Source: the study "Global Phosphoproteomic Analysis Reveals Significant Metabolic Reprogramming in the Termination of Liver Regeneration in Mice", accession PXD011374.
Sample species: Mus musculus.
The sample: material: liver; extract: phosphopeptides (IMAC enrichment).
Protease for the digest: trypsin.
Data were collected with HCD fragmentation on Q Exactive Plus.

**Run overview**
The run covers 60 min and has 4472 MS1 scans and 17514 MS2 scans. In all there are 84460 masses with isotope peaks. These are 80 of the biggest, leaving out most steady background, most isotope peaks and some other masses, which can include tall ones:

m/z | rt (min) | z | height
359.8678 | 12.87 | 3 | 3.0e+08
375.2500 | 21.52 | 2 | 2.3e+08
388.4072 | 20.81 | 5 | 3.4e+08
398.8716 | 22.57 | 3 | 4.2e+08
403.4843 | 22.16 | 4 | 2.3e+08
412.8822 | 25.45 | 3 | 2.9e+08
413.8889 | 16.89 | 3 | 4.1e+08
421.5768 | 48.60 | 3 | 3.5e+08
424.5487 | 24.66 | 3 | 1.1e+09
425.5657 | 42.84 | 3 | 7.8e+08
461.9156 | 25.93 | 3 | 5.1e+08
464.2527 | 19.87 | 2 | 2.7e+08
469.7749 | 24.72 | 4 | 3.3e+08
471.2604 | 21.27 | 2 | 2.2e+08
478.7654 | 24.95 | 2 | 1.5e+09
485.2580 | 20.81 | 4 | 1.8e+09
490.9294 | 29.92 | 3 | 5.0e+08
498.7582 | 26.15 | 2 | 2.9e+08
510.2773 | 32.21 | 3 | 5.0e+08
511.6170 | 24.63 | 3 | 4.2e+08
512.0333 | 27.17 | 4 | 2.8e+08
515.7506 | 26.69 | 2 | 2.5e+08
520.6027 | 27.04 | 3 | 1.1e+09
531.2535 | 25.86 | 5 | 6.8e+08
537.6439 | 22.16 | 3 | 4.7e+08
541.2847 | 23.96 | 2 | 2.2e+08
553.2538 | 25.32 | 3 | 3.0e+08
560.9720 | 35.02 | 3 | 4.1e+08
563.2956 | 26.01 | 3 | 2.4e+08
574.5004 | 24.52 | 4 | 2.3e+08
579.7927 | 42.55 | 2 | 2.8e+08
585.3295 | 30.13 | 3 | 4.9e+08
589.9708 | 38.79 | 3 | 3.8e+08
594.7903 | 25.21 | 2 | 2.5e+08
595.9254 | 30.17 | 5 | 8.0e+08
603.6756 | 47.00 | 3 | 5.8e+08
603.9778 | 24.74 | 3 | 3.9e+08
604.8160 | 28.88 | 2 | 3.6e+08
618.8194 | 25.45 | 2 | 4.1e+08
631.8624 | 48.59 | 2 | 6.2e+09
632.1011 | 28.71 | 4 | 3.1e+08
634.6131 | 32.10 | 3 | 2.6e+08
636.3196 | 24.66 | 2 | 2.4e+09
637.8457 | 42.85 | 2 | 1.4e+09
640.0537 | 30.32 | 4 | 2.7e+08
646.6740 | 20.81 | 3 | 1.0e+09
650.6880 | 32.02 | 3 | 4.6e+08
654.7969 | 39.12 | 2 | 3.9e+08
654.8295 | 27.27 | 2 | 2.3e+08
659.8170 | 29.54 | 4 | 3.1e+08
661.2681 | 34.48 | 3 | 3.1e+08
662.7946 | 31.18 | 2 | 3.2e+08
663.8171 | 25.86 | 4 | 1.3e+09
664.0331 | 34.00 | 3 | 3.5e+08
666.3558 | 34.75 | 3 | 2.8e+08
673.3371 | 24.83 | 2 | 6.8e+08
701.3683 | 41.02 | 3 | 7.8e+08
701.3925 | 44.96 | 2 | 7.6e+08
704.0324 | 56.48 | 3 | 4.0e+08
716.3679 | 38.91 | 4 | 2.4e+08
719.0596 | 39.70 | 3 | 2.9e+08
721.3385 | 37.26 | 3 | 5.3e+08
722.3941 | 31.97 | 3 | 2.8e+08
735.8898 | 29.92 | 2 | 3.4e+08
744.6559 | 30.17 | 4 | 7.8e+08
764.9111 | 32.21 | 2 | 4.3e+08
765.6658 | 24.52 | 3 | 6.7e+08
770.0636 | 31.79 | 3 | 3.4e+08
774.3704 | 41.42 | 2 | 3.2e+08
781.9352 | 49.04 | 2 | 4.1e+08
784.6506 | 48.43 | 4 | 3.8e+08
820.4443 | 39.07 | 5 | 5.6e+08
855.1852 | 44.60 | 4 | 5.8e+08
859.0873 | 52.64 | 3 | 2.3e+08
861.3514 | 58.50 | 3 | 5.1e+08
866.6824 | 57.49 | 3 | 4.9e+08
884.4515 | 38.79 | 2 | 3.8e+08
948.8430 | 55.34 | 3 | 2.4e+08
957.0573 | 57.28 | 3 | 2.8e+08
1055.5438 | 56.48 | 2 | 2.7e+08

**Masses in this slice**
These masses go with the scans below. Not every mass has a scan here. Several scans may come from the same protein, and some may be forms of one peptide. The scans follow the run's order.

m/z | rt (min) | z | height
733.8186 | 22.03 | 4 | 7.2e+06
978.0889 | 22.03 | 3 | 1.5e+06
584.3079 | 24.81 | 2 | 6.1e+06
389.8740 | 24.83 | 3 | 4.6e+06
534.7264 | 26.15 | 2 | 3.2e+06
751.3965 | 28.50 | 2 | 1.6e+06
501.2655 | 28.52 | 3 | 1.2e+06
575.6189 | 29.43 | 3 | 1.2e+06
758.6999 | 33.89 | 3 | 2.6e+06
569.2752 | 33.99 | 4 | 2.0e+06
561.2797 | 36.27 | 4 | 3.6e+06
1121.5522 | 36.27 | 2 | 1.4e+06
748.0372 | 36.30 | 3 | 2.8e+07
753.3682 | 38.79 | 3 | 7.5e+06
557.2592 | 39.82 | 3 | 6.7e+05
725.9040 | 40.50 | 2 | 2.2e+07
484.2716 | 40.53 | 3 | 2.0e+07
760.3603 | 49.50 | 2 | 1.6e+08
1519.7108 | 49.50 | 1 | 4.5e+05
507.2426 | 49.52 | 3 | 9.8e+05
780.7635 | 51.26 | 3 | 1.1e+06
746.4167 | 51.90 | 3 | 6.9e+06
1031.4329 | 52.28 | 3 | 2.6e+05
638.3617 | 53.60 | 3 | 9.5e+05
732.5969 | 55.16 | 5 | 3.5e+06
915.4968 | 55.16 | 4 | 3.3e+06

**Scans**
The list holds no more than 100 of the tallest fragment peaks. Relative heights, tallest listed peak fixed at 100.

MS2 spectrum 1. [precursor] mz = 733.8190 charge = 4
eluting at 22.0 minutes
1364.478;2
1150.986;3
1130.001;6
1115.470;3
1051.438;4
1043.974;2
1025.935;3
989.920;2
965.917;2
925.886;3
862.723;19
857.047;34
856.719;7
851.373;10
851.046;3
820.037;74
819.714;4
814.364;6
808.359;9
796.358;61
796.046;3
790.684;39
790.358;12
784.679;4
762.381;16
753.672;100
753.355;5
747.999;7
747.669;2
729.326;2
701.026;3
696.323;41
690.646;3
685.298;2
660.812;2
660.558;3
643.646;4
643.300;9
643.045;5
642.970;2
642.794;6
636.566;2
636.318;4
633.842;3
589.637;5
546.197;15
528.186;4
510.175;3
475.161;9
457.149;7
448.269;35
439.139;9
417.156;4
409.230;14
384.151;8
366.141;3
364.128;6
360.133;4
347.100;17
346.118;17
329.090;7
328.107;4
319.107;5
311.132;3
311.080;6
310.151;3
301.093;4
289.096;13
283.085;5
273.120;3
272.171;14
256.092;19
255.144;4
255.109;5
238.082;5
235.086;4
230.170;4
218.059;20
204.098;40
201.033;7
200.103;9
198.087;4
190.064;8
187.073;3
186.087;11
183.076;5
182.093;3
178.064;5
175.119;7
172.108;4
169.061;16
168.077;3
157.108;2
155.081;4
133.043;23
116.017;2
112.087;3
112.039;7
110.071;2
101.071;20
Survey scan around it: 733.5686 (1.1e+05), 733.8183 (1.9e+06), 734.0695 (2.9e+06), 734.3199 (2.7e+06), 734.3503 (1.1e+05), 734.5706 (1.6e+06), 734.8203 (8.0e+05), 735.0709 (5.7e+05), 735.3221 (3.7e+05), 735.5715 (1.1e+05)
ID: [Acetyl]-SGC[Carbamidomethyl]QAQGDC[Carbamidomethyl]C[Carbamidomethyl]SRPC[Carbamidomethyl]GAQDK[TMT6plex]EHPR
Reliability: 0.99
Fragment annotation:
immonium Q 101.071
immonium H 110.071
immonium R-NH3 112.087
immonium C(cam) 133.043
y1-H2O 157.108
b2-H2O 169.061
int(QA-CO) 172.108
y1 175.119
int(QG) 186.087
b2 187.073
int(GC[Carbamidomethyl]-CO) 190.064
int(QA) 200.103
int(GC[Carbamidomethyl]) 218.059
whole tag 230.170
y2-NH3 255.144
y2 272.171
int(C[Carbamidomethyl]Q) 289.096
a3 319.107
b3-H2O 329.090
int(GC[Carbamidomethyl]Q) 346.118
b3 347.100
int(C[Carbamidomethyl]QA) 360.133
y3 409.230
int(GC[Carbamidomethyl]QA) 417.156
y5++ 448.269
b4-H2O 457.149
b4 475.161
b5-H2O 528.186
b5 546.197
y13+++ 589.637
y9++ 633.842
y15+++ 696.323
y17+++ 753.672
y11++ 762.381
y18+++ 796.358
y19+++ 820.037
y20+++ 862.723
y15++ 1043.974
y17++ 1130.001

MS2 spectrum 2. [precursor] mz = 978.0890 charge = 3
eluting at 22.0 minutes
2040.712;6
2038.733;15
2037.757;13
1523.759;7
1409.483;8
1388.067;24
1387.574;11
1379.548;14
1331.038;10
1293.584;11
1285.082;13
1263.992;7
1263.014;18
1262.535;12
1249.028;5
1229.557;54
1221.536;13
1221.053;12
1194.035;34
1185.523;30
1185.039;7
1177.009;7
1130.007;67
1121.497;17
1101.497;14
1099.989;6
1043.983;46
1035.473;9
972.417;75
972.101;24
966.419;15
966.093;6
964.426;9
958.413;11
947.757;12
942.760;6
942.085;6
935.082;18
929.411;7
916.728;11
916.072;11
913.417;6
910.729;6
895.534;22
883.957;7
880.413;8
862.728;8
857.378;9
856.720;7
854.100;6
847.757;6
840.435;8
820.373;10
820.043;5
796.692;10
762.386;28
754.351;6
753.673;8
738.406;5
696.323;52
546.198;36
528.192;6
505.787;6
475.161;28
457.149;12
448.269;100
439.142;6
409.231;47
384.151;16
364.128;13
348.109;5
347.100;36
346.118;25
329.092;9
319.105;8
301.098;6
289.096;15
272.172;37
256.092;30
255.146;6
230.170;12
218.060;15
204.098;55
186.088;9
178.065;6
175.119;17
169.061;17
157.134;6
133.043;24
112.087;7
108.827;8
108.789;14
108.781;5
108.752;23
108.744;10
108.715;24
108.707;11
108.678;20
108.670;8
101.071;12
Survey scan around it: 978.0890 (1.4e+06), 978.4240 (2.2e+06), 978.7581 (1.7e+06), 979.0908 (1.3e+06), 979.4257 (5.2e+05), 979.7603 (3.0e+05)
The same neutral mass as scan 1, at another charge and at about the same time. The peaks in common include that scan's y1, y2, y3, y5++, y11++, y15++, y17++ and y20+++.
ID: [Acetyl]-SGC[Carbamidomethyl]QAQGDC[Carbamidomethyl]C[Carbamidomethyl]SRPC[Carbamidomethyl]GAQDK[TMT6plex]EHPR
Reliability: 0.99
Fragment annotation:
immonium Q 101.071
immonium R-NH3 112.087
immonium C(cam) 133.043
b2-H2O 169.061
y1 175.119
int(QG) 186.088
int(GC[Carbamidomethyl]) 218.060
whole tag 230.170
y2-NH3 255.146
y2 272.172
int(C[Carbamidomethyl]Q) 289.096
a3 319.105
b3-H2O 329.092
int(GC[Carbamidomethyl]Q) 346.118
b3 347.100
y3 409.231
y5++ 448.269
b4-H2O 457.149
b4 475.161
y6++ 505.787
b5-H2O 528.192
b5 546.198
y11++ 762.386
y12++ 840.435
y20+++ 862.728
y13++ 883.957
y5 895.534
y21+++ 916.072
y22+++ 935.082
p-NH3+++ 972.417
y15-NH3++ 1035.473
y15++ 1043.983
y16++ 1101.497
y17-NH3++ 1121.497
y17++ 1130.007
y18-H2O++ 1185.039
y18-NH3++ 1185.523
y18++ 1194.035
y19-NH3++ 1221.053
y19++ 1229.557
y20-NH3++ 1285.082
y20++ 1293.584
b21++ 1331.038
y11 1523.759

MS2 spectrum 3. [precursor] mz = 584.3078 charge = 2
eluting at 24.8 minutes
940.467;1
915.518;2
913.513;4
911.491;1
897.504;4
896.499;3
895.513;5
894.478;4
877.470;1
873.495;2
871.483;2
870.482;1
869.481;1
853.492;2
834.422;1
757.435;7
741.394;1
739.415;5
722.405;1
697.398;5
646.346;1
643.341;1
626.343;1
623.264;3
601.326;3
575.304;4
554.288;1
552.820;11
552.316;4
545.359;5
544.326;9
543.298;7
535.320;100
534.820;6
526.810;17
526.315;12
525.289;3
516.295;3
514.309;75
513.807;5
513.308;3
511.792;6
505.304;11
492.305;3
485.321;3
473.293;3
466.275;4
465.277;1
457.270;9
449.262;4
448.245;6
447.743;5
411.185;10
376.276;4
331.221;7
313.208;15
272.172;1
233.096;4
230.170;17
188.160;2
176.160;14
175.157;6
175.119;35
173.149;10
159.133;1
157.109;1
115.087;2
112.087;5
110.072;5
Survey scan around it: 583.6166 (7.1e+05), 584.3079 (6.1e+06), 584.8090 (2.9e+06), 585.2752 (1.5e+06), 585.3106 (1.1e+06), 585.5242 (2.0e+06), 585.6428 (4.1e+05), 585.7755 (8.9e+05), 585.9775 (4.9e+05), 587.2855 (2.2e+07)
ID: [TMT6plex]-T[Phospho]PDTIRR
Reliability: 0.85
Other contenders: [TMT6plex]-T[Phospho]PDTLRR, 0.15
Leucine and isoleucine cannot be told apart here.
Fragment annotation, assuming the first:
immonium R-NH3 112.087
y1-H2O 157.109
y1 175.119
whole tag 230.170
y2-H2O 313.208
y2 331.221
b1 411.185
b3-H3PO4 525.289
p-H3PO4++ 535.320
p-H2O++ 575.304
b3 623.264
b5-H3PO4 739.415
y6 757.435
b6-H3PO4 895.513

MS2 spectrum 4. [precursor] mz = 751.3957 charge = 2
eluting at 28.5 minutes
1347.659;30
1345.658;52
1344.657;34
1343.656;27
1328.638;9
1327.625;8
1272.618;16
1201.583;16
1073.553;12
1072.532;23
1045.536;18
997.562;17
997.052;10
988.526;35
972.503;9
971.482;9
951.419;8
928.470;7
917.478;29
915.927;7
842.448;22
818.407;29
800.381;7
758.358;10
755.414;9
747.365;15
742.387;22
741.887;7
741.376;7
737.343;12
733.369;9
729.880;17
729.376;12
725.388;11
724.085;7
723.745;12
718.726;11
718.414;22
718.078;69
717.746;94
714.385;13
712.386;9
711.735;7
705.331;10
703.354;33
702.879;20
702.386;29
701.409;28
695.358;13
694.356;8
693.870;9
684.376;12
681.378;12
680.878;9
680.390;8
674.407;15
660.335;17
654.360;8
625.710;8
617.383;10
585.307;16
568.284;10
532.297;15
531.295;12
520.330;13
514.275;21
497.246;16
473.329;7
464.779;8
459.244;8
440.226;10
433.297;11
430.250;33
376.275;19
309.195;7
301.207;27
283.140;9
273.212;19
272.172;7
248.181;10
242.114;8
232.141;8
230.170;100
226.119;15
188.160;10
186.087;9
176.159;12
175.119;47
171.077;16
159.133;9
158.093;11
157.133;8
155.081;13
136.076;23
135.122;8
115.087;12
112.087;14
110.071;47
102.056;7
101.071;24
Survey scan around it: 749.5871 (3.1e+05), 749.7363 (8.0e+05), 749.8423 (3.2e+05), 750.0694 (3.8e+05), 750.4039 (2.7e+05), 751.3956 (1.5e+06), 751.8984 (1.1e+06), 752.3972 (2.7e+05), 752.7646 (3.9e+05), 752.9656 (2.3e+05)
ID: [TMT6plex]-AETESAVAGPQGR
Reliability: 0.99
Fragment annotation:
immonium Q 101.071
immonium E 102.056
immonium R-NH3 112.087
y1-NH3 158.093
y1 175.119
int(AGP) 226.119
whole tag 230.170
y2 232.141
a1 273.212
int(GPQ) 283.140
b1 301.207
b2 430.250
y4-NH3 440.226
y5-NH3 497.246
y5 514.275
b3 531.295
y6-NH3 568.284
y6 585.307
b4 660.335
y7 684.376
p-H2O++ 742.387
b5 747.365
y8 755.414
b6 818.407
y9 842.448
b7 917.478
y10 971.482
b8 988.526
b9 1045.536
y11 1072.532
y12 1201.583

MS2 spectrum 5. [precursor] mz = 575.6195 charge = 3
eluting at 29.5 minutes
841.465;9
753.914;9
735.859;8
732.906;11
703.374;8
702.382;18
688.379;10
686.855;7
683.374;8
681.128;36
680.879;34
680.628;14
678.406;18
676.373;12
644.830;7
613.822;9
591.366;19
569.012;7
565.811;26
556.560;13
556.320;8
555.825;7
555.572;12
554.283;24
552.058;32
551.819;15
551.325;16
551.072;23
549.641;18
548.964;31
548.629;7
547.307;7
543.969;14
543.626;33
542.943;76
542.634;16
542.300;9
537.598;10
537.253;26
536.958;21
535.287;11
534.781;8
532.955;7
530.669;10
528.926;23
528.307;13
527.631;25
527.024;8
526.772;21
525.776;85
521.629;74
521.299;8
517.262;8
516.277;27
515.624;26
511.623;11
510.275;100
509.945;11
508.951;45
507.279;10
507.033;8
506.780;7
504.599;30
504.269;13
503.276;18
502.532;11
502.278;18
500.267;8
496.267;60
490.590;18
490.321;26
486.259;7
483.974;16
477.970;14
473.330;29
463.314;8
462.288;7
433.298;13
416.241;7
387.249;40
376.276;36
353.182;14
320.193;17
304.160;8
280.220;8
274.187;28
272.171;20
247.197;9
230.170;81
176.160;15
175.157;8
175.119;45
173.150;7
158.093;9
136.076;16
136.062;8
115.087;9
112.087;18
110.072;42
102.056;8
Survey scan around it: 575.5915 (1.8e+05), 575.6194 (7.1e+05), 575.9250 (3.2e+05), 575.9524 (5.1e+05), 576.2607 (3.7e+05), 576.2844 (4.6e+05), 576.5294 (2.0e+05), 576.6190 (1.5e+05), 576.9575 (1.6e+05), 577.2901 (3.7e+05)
ID: [TMT6plex]-RPSS[Phospho]M[Oxidation]YSTGGK[TMT6plex]
Reliability: 0.65
Other contenders: [TMT6plex]-RPS[Phospho]SM[Oxidation]YSTGGK[TMT6plex], 0.25
Localization is not certain.
Fragment annotation, assuming the first:
immonium R-NH3 112.087
immonium Y 136.076
whole tag 230.170
b4-H3PO4++ 320.193
y1 376.276
y2 433.298
y3 490.321
y4 591.366
y5 678.406
y6 841.465

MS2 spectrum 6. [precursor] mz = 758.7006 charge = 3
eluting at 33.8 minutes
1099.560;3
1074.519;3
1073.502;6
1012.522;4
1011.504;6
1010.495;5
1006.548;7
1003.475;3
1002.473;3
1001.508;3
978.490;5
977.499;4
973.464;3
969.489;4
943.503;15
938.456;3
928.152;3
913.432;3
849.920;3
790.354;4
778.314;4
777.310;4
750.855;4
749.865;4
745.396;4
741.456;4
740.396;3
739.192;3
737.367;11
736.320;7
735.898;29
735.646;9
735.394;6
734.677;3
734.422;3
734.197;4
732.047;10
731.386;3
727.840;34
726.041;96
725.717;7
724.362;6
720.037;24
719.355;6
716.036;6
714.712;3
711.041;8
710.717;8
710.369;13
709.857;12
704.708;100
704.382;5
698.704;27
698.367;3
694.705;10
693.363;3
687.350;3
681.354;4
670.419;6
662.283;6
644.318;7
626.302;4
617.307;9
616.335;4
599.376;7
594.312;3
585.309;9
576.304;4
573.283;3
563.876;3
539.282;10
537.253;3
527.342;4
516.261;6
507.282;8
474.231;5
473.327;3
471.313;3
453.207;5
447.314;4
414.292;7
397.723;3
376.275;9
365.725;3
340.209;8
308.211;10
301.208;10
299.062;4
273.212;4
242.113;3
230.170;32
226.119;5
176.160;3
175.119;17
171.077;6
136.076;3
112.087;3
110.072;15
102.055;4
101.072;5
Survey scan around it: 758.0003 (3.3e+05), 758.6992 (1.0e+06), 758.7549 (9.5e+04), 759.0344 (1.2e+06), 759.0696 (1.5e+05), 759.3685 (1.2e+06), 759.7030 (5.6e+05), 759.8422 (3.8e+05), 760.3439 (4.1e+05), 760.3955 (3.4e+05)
ID: [TMT6plex]-ALGQAASDSS[Phospho]GPEDM[Oxidation]K[TMT6plex]R
Reliability: 0.55
Other contenders: [TMT6plex]-ALGQAASDS[Phospho]SGPEDM[Oxidation]K[TMT6plex]R, 0.45
Localization is not certain.
Fragment annotation, assuming the first:
immonium Q 101.072
immonium E 102.055
immonium R-NH3 112.087
y1 175.119
whole tag 230.170
a1 273.212
b1 301.208
y3-CH4SO++ 308.211
y3++ 340.209
y4-CH4SO++ 365.725
y4++ 397.723
b2 414.292
b3 471.313
y7-CH4SO++ 507.282
y7++ 539.282
b4 599.376
y9-H3PO4++ 617.307
b5 670.419
p-H3PO4+++ 726.041
p-CH4SO+++ 737.367
b6 741.456
y16-H3PO4++ 938.456
b8 943.503
b16-H3PO4++ 1001.508
b9-H2O 1012.522
b10-H3PO4 1099.560

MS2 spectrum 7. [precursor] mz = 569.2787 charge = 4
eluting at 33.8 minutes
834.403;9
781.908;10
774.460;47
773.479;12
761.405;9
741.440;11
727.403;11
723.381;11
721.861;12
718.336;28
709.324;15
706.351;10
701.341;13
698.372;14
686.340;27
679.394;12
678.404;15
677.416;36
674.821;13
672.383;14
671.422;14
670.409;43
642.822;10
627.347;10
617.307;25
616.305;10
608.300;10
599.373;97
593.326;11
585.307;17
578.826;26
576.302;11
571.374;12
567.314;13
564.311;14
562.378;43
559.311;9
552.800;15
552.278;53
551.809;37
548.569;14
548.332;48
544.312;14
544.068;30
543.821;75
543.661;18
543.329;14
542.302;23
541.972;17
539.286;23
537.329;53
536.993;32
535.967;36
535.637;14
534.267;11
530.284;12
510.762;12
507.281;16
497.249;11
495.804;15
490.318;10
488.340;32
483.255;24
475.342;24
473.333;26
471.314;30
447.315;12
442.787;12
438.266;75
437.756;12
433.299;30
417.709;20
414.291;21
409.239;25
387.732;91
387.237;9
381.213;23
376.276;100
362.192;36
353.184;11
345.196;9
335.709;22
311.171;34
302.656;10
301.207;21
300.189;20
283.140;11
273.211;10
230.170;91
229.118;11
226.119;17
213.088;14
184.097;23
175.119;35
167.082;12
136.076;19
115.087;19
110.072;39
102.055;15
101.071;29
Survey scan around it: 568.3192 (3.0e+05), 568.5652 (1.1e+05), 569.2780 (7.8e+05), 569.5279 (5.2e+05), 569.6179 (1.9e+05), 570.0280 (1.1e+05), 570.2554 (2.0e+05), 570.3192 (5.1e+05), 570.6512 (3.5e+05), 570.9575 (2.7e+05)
ID: [TMT6plex]-ALGQAASDS[Phospho]SGPEDM[Oxidation]K[TMT6plex]R
Reliability: 0.60
Other contenders: [TMT6plex]-ALGQAASDSS[Phospho]GPEDM[Oxidation]K[TMT6plex]R, 0.40
Localization is not certain.
Fragment annotation, assuming the first:
immonium Q 101.071
immonium E 102.055
y1 175.119
whole tag 230.170
a1 273.211
b1 301.207
b2 414.291
b3 471.314
y7-CH4SO++ 507.281
y7++ 539.286
a4 571.374
b4 599.373
y9-H3PO4++ 617.307
b5 670.409
y10-H3PO4++ 674.821
y11-H3PO4++ 718.336
b6 741.440

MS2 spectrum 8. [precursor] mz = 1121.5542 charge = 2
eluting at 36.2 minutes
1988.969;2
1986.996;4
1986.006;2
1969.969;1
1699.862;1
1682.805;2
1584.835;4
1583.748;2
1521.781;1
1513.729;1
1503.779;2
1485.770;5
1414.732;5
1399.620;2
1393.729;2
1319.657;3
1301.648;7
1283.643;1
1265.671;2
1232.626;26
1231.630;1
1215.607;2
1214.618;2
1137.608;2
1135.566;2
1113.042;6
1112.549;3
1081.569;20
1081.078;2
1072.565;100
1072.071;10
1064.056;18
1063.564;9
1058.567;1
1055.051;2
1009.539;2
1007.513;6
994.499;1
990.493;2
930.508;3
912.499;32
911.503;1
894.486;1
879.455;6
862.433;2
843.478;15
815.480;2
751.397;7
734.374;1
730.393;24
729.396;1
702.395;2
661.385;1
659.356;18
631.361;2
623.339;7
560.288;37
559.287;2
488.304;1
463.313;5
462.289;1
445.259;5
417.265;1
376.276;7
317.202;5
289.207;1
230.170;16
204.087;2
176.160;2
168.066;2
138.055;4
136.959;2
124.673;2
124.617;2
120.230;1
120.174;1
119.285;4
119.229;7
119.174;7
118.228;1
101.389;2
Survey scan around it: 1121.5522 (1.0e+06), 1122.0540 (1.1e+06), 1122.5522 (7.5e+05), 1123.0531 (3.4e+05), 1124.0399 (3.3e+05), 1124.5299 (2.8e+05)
ID: [TMT6plex]-SQDVAIS[Phospho]PQQQQC[Carbamidomethyl]SK[TMT6plex]
Reliability: 0.99
Fragment annotation:
whole tag 230.170
a1 289.207
b1 317.202
y1 376.276
a2 417.265
b2 445.259
y7-H2O++ 559.287
b3 560.288
y3 623.339
a4 631.361
b4 659.356
a5 702.395
b5 730.393
y4-NH3 734.374
y4 751.397
a6 815.480
b6 843.478
y5-NH3 862.433
y5 879.455
b7-H3PO4 912.499
y6-NH3 990.493
y6 1007.513
p-H3PO4++ 1072.565
p-H2O++ 1112.549
p-NH3++ 1113.042
y7 1135.566
b9-H3PO4 1137.608
y8-H2O 1214.618
y8-NH3 1215.607
y8 1232.626
b10-H3PO4 1265.671
y9-H3PO4 1301.648
b11-H3PO4 1393.729
y9 1399.620
y10-H3PO4 1414.732
y11-H3PO4 1485.770
b12-H3PO4 1521.781
y11 1583.748
y12-H3PO4 1584.835
y12 1682.805
y13-H3PO4 1699.862

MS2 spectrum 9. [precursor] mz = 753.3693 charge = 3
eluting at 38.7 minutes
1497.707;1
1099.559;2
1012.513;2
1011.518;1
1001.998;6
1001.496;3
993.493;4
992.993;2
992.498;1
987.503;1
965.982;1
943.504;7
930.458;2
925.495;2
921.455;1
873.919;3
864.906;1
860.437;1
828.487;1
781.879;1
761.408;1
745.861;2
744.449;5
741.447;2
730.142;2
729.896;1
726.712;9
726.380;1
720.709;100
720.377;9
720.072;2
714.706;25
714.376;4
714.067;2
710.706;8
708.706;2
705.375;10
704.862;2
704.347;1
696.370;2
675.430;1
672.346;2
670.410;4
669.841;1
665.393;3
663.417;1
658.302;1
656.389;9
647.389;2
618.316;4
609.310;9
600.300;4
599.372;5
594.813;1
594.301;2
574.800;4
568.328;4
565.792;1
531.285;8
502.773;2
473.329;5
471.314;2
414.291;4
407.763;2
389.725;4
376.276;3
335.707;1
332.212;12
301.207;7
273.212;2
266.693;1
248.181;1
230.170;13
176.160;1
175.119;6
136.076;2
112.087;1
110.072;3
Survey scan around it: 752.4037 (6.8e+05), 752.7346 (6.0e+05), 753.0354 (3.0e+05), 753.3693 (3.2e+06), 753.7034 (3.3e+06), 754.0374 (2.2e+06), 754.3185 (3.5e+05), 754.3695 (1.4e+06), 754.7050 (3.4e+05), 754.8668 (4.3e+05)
ID: [TMT6plex]-ALGQAASDS[Phospho]SGPEDMK[TMT6plex]R
Reliability: 0.60
Other contenders: [TMT6plex]-ALGQAASDSS[Phospho]GPEDMK[TMT6plex]R, 0.35
Localization is not certain.
Fragment annotation, assuming the first:
immonium R-NH3 112.087
y1 175.119
whole tag 230.170
y2++ 266.693
a1 273.212
b1 301.207
y3++ 332.212
y4++ 389.725
b2 414.291
b3 471.314
y6++ 502.773
y7++ 531.285
y8-H2O++ 565.792
y8++ 574.800
b4 599.372
y9-H3PO4++ 609.310
y9++ 658.302
y3 663.417
b5 670.410
p-H3PO4+++ 720.709
b6 741.447
y12-H3PO4++ 745.861
y15-H3PO4++ 873.919
b8-H2O 925.495
y16-H3PO4++ 930.458
b8 943.504
b10-H3PO4 1099.559
b14-H3PO4 1497.707

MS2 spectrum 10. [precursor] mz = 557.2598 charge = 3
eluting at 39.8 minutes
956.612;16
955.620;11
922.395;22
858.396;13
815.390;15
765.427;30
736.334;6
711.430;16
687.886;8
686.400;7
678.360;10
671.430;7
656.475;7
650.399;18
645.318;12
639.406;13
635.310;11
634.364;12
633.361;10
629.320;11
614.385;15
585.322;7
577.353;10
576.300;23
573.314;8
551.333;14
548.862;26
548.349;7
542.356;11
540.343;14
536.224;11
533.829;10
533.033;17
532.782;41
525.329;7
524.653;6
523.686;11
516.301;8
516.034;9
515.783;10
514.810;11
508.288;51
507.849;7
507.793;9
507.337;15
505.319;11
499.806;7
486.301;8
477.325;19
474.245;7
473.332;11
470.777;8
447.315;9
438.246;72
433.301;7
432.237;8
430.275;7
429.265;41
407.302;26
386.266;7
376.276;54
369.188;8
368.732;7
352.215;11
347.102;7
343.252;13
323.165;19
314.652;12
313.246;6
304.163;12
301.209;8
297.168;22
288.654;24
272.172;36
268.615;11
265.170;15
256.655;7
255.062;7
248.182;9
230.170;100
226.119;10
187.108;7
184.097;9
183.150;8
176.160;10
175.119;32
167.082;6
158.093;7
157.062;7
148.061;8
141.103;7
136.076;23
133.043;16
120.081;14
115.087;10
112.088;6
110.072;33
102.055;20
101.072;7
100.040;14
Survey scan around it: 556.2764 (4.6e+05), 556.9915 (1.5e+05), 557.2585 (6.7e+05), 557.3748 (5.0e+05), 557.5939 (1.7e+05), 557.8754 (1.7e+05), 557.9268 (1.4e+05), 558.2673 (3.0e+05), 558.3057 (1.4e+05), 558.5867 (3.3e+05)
ID: [TMT6plex]-AQM[Oxidation]C[Carbamidomethyl]ADVLPS[Phospho]PR
Reliability: 0.99
Fragment annotation:
immonium Q 101.072
immonium R-NH3 112.088
immonium C(cam) 133.043
y1-NH3 158.093
y1 175.119
whole tag 230.170
y4++ 268.615
y2 272.172
b1 301.209
int(C[Carbamidomethyl]AD) 347.102
b2 429.265
y4-H3PO4 438.246
y4 536.224
y5-H3PO4 551.333
b3 576.300
y6-H3PO4 650.399
b4 736.334
y7-H3PO4 765.427
b6-CH4SO 858.396
b6 922.395

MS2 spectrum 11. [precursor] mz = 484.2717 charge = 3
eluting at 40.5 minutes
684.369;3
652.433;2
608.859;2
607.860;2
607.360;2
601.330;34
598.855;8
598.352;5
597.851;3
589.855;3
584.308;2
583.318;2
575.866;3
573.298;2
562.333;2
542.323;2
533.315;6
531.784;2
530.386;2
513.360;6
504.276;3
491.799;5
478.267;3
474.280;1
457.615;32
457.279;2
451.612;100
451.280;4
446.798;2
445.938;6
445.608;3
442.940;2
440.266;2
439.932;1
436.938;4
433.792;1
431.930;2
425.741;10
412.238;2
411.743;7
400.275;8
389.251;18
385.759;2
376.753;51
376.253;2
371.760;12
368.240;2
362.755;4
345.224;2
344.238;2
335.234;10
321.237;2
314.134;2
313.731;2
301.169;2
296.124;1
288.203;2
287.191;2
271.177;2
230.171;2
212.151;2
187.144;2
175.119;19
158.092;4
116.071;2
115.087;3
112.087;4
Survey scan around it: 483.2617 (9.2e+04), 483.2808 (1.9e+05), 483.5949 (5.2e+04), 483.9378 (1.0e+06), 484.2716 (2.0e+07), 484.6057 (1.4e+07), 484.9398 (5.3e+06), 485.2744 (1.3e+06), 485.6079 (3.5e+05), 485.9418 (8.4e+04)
ID: [TMT6plex]-GILRT[Phospho]PDTIR
Reliability: 0.99
Fragment annotation:
immonium R-NH3 112.087
y1-NH3 158.092
y1 175.119
whole tag 230.171
y2-NH3 271.177
b1 287.191
y2 288.203
int(PDT-H2O) 296.124
y5++ 301.169
int(PDT) 314.134
b4++ 335.234
b5-H3PO4++ 376.753
y3 389.251
b2 400.275
b5++ 425.741
p-H3PO4+++ 451.612
p-H2O+++ 478.267
y4 504.276
b3 513.360
b7++ 531.784
b8-H3PO4++ 533.315
b8-H2O++ 573.298
y5-H2O 583.318
y5-NH3 584.308
b9-H3PO4++ 589.855
y5 601.330
b4-NH3 652.433
y6-H3PO4 684.369

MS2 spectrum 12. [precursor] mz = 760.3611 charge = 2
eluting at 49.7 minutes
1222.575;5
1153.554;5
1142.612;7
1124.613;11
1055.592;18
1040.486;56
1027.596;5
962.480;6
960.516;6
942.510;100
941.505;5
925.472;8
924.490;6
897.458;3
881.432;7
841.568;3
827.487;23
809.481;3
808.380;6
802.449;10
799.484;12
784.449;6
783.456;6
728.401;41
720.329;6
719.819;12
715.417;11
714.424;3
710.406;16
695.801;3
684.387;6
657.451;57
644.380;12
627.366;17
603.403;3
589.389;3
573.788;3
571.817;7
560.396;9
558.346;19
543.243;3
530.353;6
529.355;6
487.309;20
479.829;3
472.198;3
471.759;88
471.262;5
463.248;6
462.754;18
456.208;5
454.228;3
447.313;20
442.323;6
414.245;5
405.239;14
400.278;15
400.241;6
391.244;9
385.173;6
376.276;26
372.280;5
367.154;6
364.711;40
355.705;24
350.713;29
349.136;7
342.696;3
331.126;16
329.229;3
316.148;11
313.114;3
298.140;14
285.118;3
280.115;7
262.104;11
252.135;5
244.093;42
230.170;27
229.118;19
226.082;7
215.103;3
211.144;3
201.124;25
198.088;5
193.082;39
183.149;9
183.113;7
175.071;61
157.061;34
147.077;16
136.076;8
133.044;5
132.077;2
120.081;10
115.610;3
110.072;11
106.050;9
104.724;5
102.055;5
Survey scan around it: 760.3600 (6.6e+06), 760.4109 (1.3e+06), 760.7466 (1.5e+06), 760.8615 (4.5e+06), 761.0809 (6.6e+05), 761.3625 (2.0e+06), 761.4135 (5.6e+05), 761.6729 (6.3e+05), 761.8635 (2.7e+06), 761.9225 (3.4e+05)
ID: [TMT6plex]-GLSAS[Phospho]TVDLSSSS
Reliability: 0.90
Other contenders: [TMT6plex]-GLSAST[Phospho]VDLSSSS, 0.10
Localization is not certain.
Fragment annotation, assuming the first:
y1 106.050
y2-H2O 175.071
y2 193.082
whole tag 230.170
y3-H2O 262.104
y3 280.115
int(TVD-H2O) 298.140
int(TVD) 316.148
y4-H2O 349.136
a2 372.280
b2 400.278
b3 487.309
a4 530.353
b4 558.346
b5-H3PO4 627.366
b6-H2O 808.380
b7-H3PO4 827.487
b7 925.472
b8-H3PO4 942.510
b8 1040.486
b9-H3PO4 1055.592
b10-H3PO4 1142.612

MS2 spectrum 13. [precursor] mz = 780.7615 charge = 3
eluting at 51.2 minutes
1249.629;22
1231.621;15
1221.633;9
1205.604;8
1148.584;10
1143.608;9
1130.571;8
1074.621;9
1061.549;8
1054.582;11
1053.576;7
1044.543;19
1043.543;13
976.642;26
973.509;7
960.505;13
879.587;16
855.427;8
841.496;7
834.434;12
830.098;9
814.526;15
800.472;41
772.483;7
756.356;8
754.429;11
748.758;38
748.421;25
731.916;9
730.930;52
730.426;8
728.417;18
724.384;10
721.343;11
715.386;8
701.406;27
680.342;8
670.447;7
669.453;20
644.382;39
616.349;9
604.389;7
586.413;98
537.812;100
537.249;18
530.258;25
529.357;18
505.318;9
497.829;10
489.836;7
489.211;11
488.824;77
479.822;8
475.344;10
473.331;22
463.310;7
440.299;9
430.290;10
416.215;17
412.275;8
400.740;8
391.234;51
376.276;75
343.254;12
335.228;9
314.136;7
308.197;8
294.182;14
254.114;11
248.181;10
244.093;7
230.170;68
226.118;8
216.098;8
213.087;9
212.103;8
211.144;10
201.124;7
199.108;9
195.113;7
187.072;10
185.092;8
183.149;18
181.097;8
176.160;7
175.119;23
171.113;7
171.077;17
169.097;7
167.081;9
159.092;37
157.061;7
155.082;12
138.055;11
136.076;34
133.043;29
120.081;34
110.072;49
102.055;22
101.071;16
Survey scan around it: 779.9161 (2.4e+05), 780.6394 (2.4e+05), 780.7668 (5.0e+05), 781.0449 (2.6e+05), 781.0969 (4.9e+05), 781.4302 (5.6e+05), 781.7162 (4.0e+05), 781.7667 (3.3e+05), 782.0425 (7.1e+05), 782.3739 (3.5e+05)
ID: unidentified

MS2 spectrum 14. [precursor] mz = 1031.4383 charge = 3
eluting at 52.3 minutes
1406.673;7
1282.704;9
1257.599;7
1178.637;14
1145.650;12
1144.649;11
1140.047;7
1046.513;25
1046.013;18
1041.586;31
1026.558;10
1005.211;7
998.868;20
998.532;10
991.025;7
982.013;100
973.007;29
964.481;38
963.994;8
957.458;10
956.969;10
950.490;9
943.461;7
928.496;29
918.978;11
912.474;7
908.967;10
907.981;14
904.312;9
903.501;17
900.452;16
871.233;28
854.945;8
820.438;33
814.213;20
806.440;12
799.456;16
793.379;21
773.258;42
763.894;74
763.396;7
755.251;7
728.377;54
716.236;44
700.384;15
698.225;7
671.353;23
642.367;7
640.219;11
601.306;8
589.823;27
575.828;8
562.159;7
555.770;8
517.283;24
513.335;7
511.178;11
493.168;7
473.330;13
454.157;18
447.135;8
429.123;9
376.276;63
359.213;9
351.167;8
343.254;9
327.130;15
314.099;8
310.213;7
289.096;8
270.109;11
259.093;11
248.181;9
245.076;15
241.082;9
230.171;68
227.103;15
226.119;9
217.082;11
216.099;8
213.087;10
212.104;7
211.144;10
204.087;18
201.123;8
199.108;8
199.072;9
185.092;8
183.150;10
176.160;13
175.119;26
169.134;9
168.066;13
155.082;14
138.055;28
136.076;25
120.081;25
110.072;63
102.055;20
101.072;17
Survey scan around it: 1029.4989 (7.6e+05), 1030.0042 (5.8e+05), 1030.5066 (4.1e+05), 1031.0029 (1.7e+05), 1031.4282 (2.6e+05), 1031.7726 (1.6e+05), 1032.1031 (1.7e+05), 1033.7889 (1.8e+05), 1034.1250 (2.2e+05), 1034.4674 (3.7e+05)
ID: [TMT6plex]-ENQVVELHYNAIC[Carbamidomethyl]QYMGPGDS[Phospho]DED
Reliability: 0.99
Fragment annotation:
immonium Q 101.072
immonium E 102.055
immonium H 110.072
immonium Y 136.076
int(GPG) 212.104
whole tag 230.171
y2-H2O 245.076
int(PGD) 270.109
int(GPGD) 327.130
b1 359.213
y4-H3PO4 447.135
y5-H3PO4 562.159
b8++ 589.823
b9++ 671.353
b4 700.384
y7-H3PO4 716.236
b10++ 728.377
b11++ 763.894
y8-H3PO4 773.258
b5 799.456
y7 814.213
b12++ 820.438
y8 871.233
b13++ 900.452
b6 928.496
b14++ 964.481
b7 1041.586
b15++ 1046.013
b15++ isotope 1046.513
b17++ 1140.047
b8 1178.637

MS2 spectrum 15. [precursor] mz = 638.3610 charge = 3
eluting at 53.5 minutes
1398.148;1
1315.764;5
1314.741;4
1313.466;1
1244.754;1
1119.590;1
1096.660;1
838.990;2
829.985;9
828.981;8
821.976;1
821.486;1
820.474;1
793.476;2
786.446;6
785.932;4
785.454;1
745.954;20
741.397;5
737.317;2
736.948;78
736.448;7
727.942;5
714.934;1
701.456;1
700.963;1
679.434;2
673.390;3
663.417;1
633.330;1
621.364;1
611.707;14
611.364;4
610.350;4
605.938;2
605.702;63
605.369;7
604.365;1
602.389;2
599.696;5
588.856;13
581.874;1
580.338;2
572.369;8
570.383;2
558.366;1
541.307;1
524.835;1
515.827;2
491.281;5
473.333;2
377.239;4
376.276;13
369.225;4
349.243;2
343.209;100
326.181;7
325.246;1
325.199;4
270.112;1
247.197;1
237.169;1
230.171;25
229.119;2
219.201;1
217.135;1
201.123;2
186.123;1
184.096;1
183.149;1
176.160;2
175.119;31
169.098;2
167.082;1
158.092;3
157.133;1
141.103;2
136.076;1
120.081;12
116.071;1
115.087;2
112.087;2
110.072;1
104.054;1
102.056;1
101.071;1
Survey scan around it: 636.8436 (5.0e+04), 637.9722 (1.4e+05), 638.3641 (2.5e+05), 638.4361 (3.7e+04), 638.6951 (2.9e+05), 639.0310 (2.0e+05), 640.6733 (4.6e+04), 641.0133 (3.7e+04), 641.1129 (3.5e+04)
ID: [TMT6plex]-FNLS[Phospho]K[TMT6plex]LTLDPAR
Reliability: 0.99
Fragment annotation:
immonium R-NH3 112.087
immonium F 120.081
int(PA-CO) 141.103
y1-NH3 158.092
int(PA) 169.098
y1 175.119
int(LD-CO) 201.123
int(LD) 229.119
whole tag 230.171
y3-H2O 325.199
y3-NH3 326.181
y3 343.209
a1 349.243
b1 377.239
b2 491.281
b5-H3PO4++ 515.827
b6-H3PO4++ 572.369
b3 604.365
p-H3PO4+++ 605.702
b4-H3PO4 673.390
b8-H3PO4++ 679.434
b9-H3PO4++ 736.948
y7 785.454
b9++ 785.932

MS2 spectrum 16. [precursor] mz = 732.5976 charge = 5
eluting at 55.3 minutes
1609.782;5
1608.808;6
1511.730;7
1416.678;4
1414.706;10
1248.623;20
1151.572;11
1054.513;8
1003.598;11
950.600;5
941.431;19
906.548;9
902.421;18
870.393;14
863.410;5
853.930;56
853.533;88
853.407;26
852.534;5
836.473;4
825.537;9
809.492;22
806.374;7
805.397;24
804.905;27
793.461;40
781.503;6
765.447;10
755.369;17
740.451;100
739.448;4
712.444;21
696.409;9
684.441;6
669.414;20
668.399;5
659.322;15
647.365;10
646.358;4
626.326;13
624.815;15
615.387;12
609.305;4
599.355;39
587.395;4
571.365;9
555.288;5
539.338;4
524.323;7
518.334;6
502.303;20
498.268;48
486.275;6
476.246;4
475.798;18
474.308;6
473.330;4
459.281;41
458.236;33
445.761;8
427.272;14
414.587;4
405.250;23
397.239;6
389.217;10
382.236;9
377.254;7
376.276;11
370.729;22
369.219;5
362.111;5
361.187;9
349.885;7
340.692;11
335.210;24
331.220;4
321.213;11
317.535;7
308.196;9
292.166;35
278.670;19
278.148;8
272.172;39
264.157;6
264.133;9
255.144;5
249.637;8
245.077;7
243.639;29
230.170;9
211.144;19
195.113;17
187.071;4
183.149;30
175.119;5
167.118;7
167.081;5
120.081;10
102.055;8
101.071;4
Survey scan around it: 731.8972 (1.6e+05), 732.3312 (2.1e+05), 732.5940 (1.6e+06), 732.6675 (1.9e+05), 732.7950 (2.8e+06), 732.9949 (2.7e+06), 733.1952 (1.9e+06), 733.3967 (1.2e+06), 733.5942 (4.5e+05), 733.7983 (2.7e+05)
ID: [TMT6plex]-TQPLALPPPPPPPLPLPPPPS[Phospho]PPLADEQPEPR
Reliability: 0.99
Fragment annotation:
immonium Q 101.071
immonium E 102.055
y1 175.119
whole tag 230.170
y4++ 249.637
y2-NH3 255.144
y2 272.172
int(PPP) 292.166
int(LPP) 308.196
b1 331.220
int(PPS[Phospho]) 362.111
int(PPPP) 389.217
int(LPPP) 405.250
b2 459.281
y4 498.268
int(PPPPL) 502.303
int(PPLPL) 518.334
int(PPPPPL) 599.355
y5-NH3 609.305
int(PPPLPL) 615.387
y11++ 624.815
y5 626.326
y12-H3PO4++ 659.322
b4 669.414
b5 740.451
y6 755.369
y15-H3PO4++ 804.905
a6 825.537
b6 853.533
y7 870.393
y16++ 902.421
y8 941.431
y9 1054.513
y10 1151.572
y11 1248.623
y13-H3PO4 1414.706
y15-H3PO4 1608.808

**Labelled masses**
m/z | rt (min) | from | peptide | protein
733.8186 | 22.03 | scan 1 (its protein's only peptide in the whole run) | [Acetyl]-SGC[Carbamidomethyl]QAQGDC[Carbamidomethyl]C[Carbamidomethyl]SRPC[Carbamidomethyl]GAQDK[TMT6plex]EHPR | Apip (rests on one peptide)
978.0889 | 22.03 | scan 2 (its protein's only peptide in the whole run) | [Acetyl]-SGC[Carbamidomethyl]QAQGDC[Carbamidomethyl]C[Carbamidomethyl]SRPC[Carbamidomethyl]GAQDK[TMT6plex]EHPR | Apip (rests on one peptide)
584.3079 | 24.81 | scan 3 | [TMT6plex]-T[Phospho]PDTIRR | Cltc
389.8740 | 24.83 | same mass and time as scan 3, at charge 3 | [TMT6plex]-T[Phospho]PDTIRR | Cltc
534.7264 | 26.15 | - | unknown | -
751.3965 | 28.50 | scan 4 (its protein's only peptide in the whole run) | [TMT6plex]-AETESAVAGPQGR | Shpk (rests on one peptide)
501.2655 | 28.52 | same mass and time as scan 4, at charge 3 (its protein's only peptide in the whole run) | [TMT6plex]-AETESAVAGPQGR | Shpk (rests on one peptide)
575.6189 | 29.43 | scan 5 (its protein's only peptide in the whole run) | [TMT6plex]-RPSS[Phospho]M[Oxidation]YSTGGK[TMT6plex] (site uncertain) | Trim3 (rests on one peptide)
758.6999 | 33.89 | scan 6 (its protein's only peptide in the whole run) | [TMT6plex]-ALGQAASDSS[Phospho]GPEDM[Oxidation]K[TMT6plex]R (site uncertain) | Nomo1 (rests on one peptide)
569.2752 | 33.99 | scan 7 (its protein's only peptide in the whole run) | [TMT6plex]-ALGQAASDS[Phospho]SGPEDM[Oxidation]K[TMT6plex]R (site uncertain) | Nomo1 (rests on one peptide)
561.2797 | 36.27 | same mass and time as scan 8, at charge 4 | [TMT6plex]-SQDVAIS[Phospho]PQQQQC[Carbamidomethyl]SK[TMT6plex] | Edc3
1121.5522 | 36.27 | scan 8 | [TMT6plex]-SQDVAIS[Phospho]PQQQQC[Carbamidomethyl]SK[TMT6plex] | Edc3
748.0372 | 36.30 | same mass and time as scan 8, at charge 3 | [TMT6plex]-SQDVAIS[Phospho]PQQQQC[Carbamidomethyl]SK[TMT6plex] | Edc3
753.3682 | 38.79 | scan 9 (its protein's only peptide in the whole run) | [TMT6plex]-ALGQAASDS[Phospho]SGPEDMK[TMT6plex]R (site uncertain) | Nomo1 (rests on one peptide)
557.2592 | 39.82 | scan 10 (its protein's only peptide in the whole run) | [TMT6plex]-AQM[Oxidation]C[Carbamidomethyl]ADVLPS[Phospho]PR | Top2a (rests on one peptide)
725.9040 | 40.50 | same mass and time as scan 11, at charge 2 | [TMT6plex]-GILRT[Phospho]PDTIR | Cltc
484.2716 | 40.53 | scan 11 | [TMT6plex]-GILRT[Phospho]PDTIR | Cltc
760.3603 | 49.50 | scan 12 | [TMT6plex]-GLSAS[Phospho]TVDLSSSS (site uncertain) | Klc4
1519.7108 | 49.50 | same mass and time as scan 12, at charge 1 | [TMT6plex]-GLSAS[Phospho]TVDLSSSS (site uncertain) | Klc4
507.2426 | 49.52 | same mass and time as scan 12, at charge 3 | [TMT6plex]-GLSAS[Phospho]TVDLSSSS (site uncertain) | Klc4
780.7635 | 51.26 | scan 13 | unknown | -
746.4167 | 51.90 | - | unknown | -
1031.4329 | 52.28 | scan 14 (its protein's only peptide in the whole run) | [TMT6plex]-ENQVVELHYNAIC[Carbamidomethyl]QYMGPGDS[Phospho]DED | Gpkow (rests on one peptide)
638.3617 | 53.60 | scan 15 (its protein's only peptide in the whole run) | [TMT6plex]-FNLS[Phospho]K[TMT6plex]LTLDPAR | Naa80 (rests on one peptide)
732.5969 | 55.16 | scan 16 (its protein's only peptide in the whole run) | [TMT6plex]-TQPLALPPPPPPPLPLPPPPS[Phospho]PPLADEQPEPR | Chka (rests on one peptide)
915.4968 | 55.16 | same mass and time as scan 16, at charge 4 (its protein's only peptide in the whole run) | [TMT6plex]-TQPLALPPPPPPPLPLPPPPS[Phospho]PPLADEQPEPR | Chka (rests on one peptide)

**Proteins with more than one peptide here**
- Scans 3 and 11: 2 peptides of Clathrin heavy chain 1 (Cltc, Q68FD5). These scans cover residues 390-400 of its 1675 residues.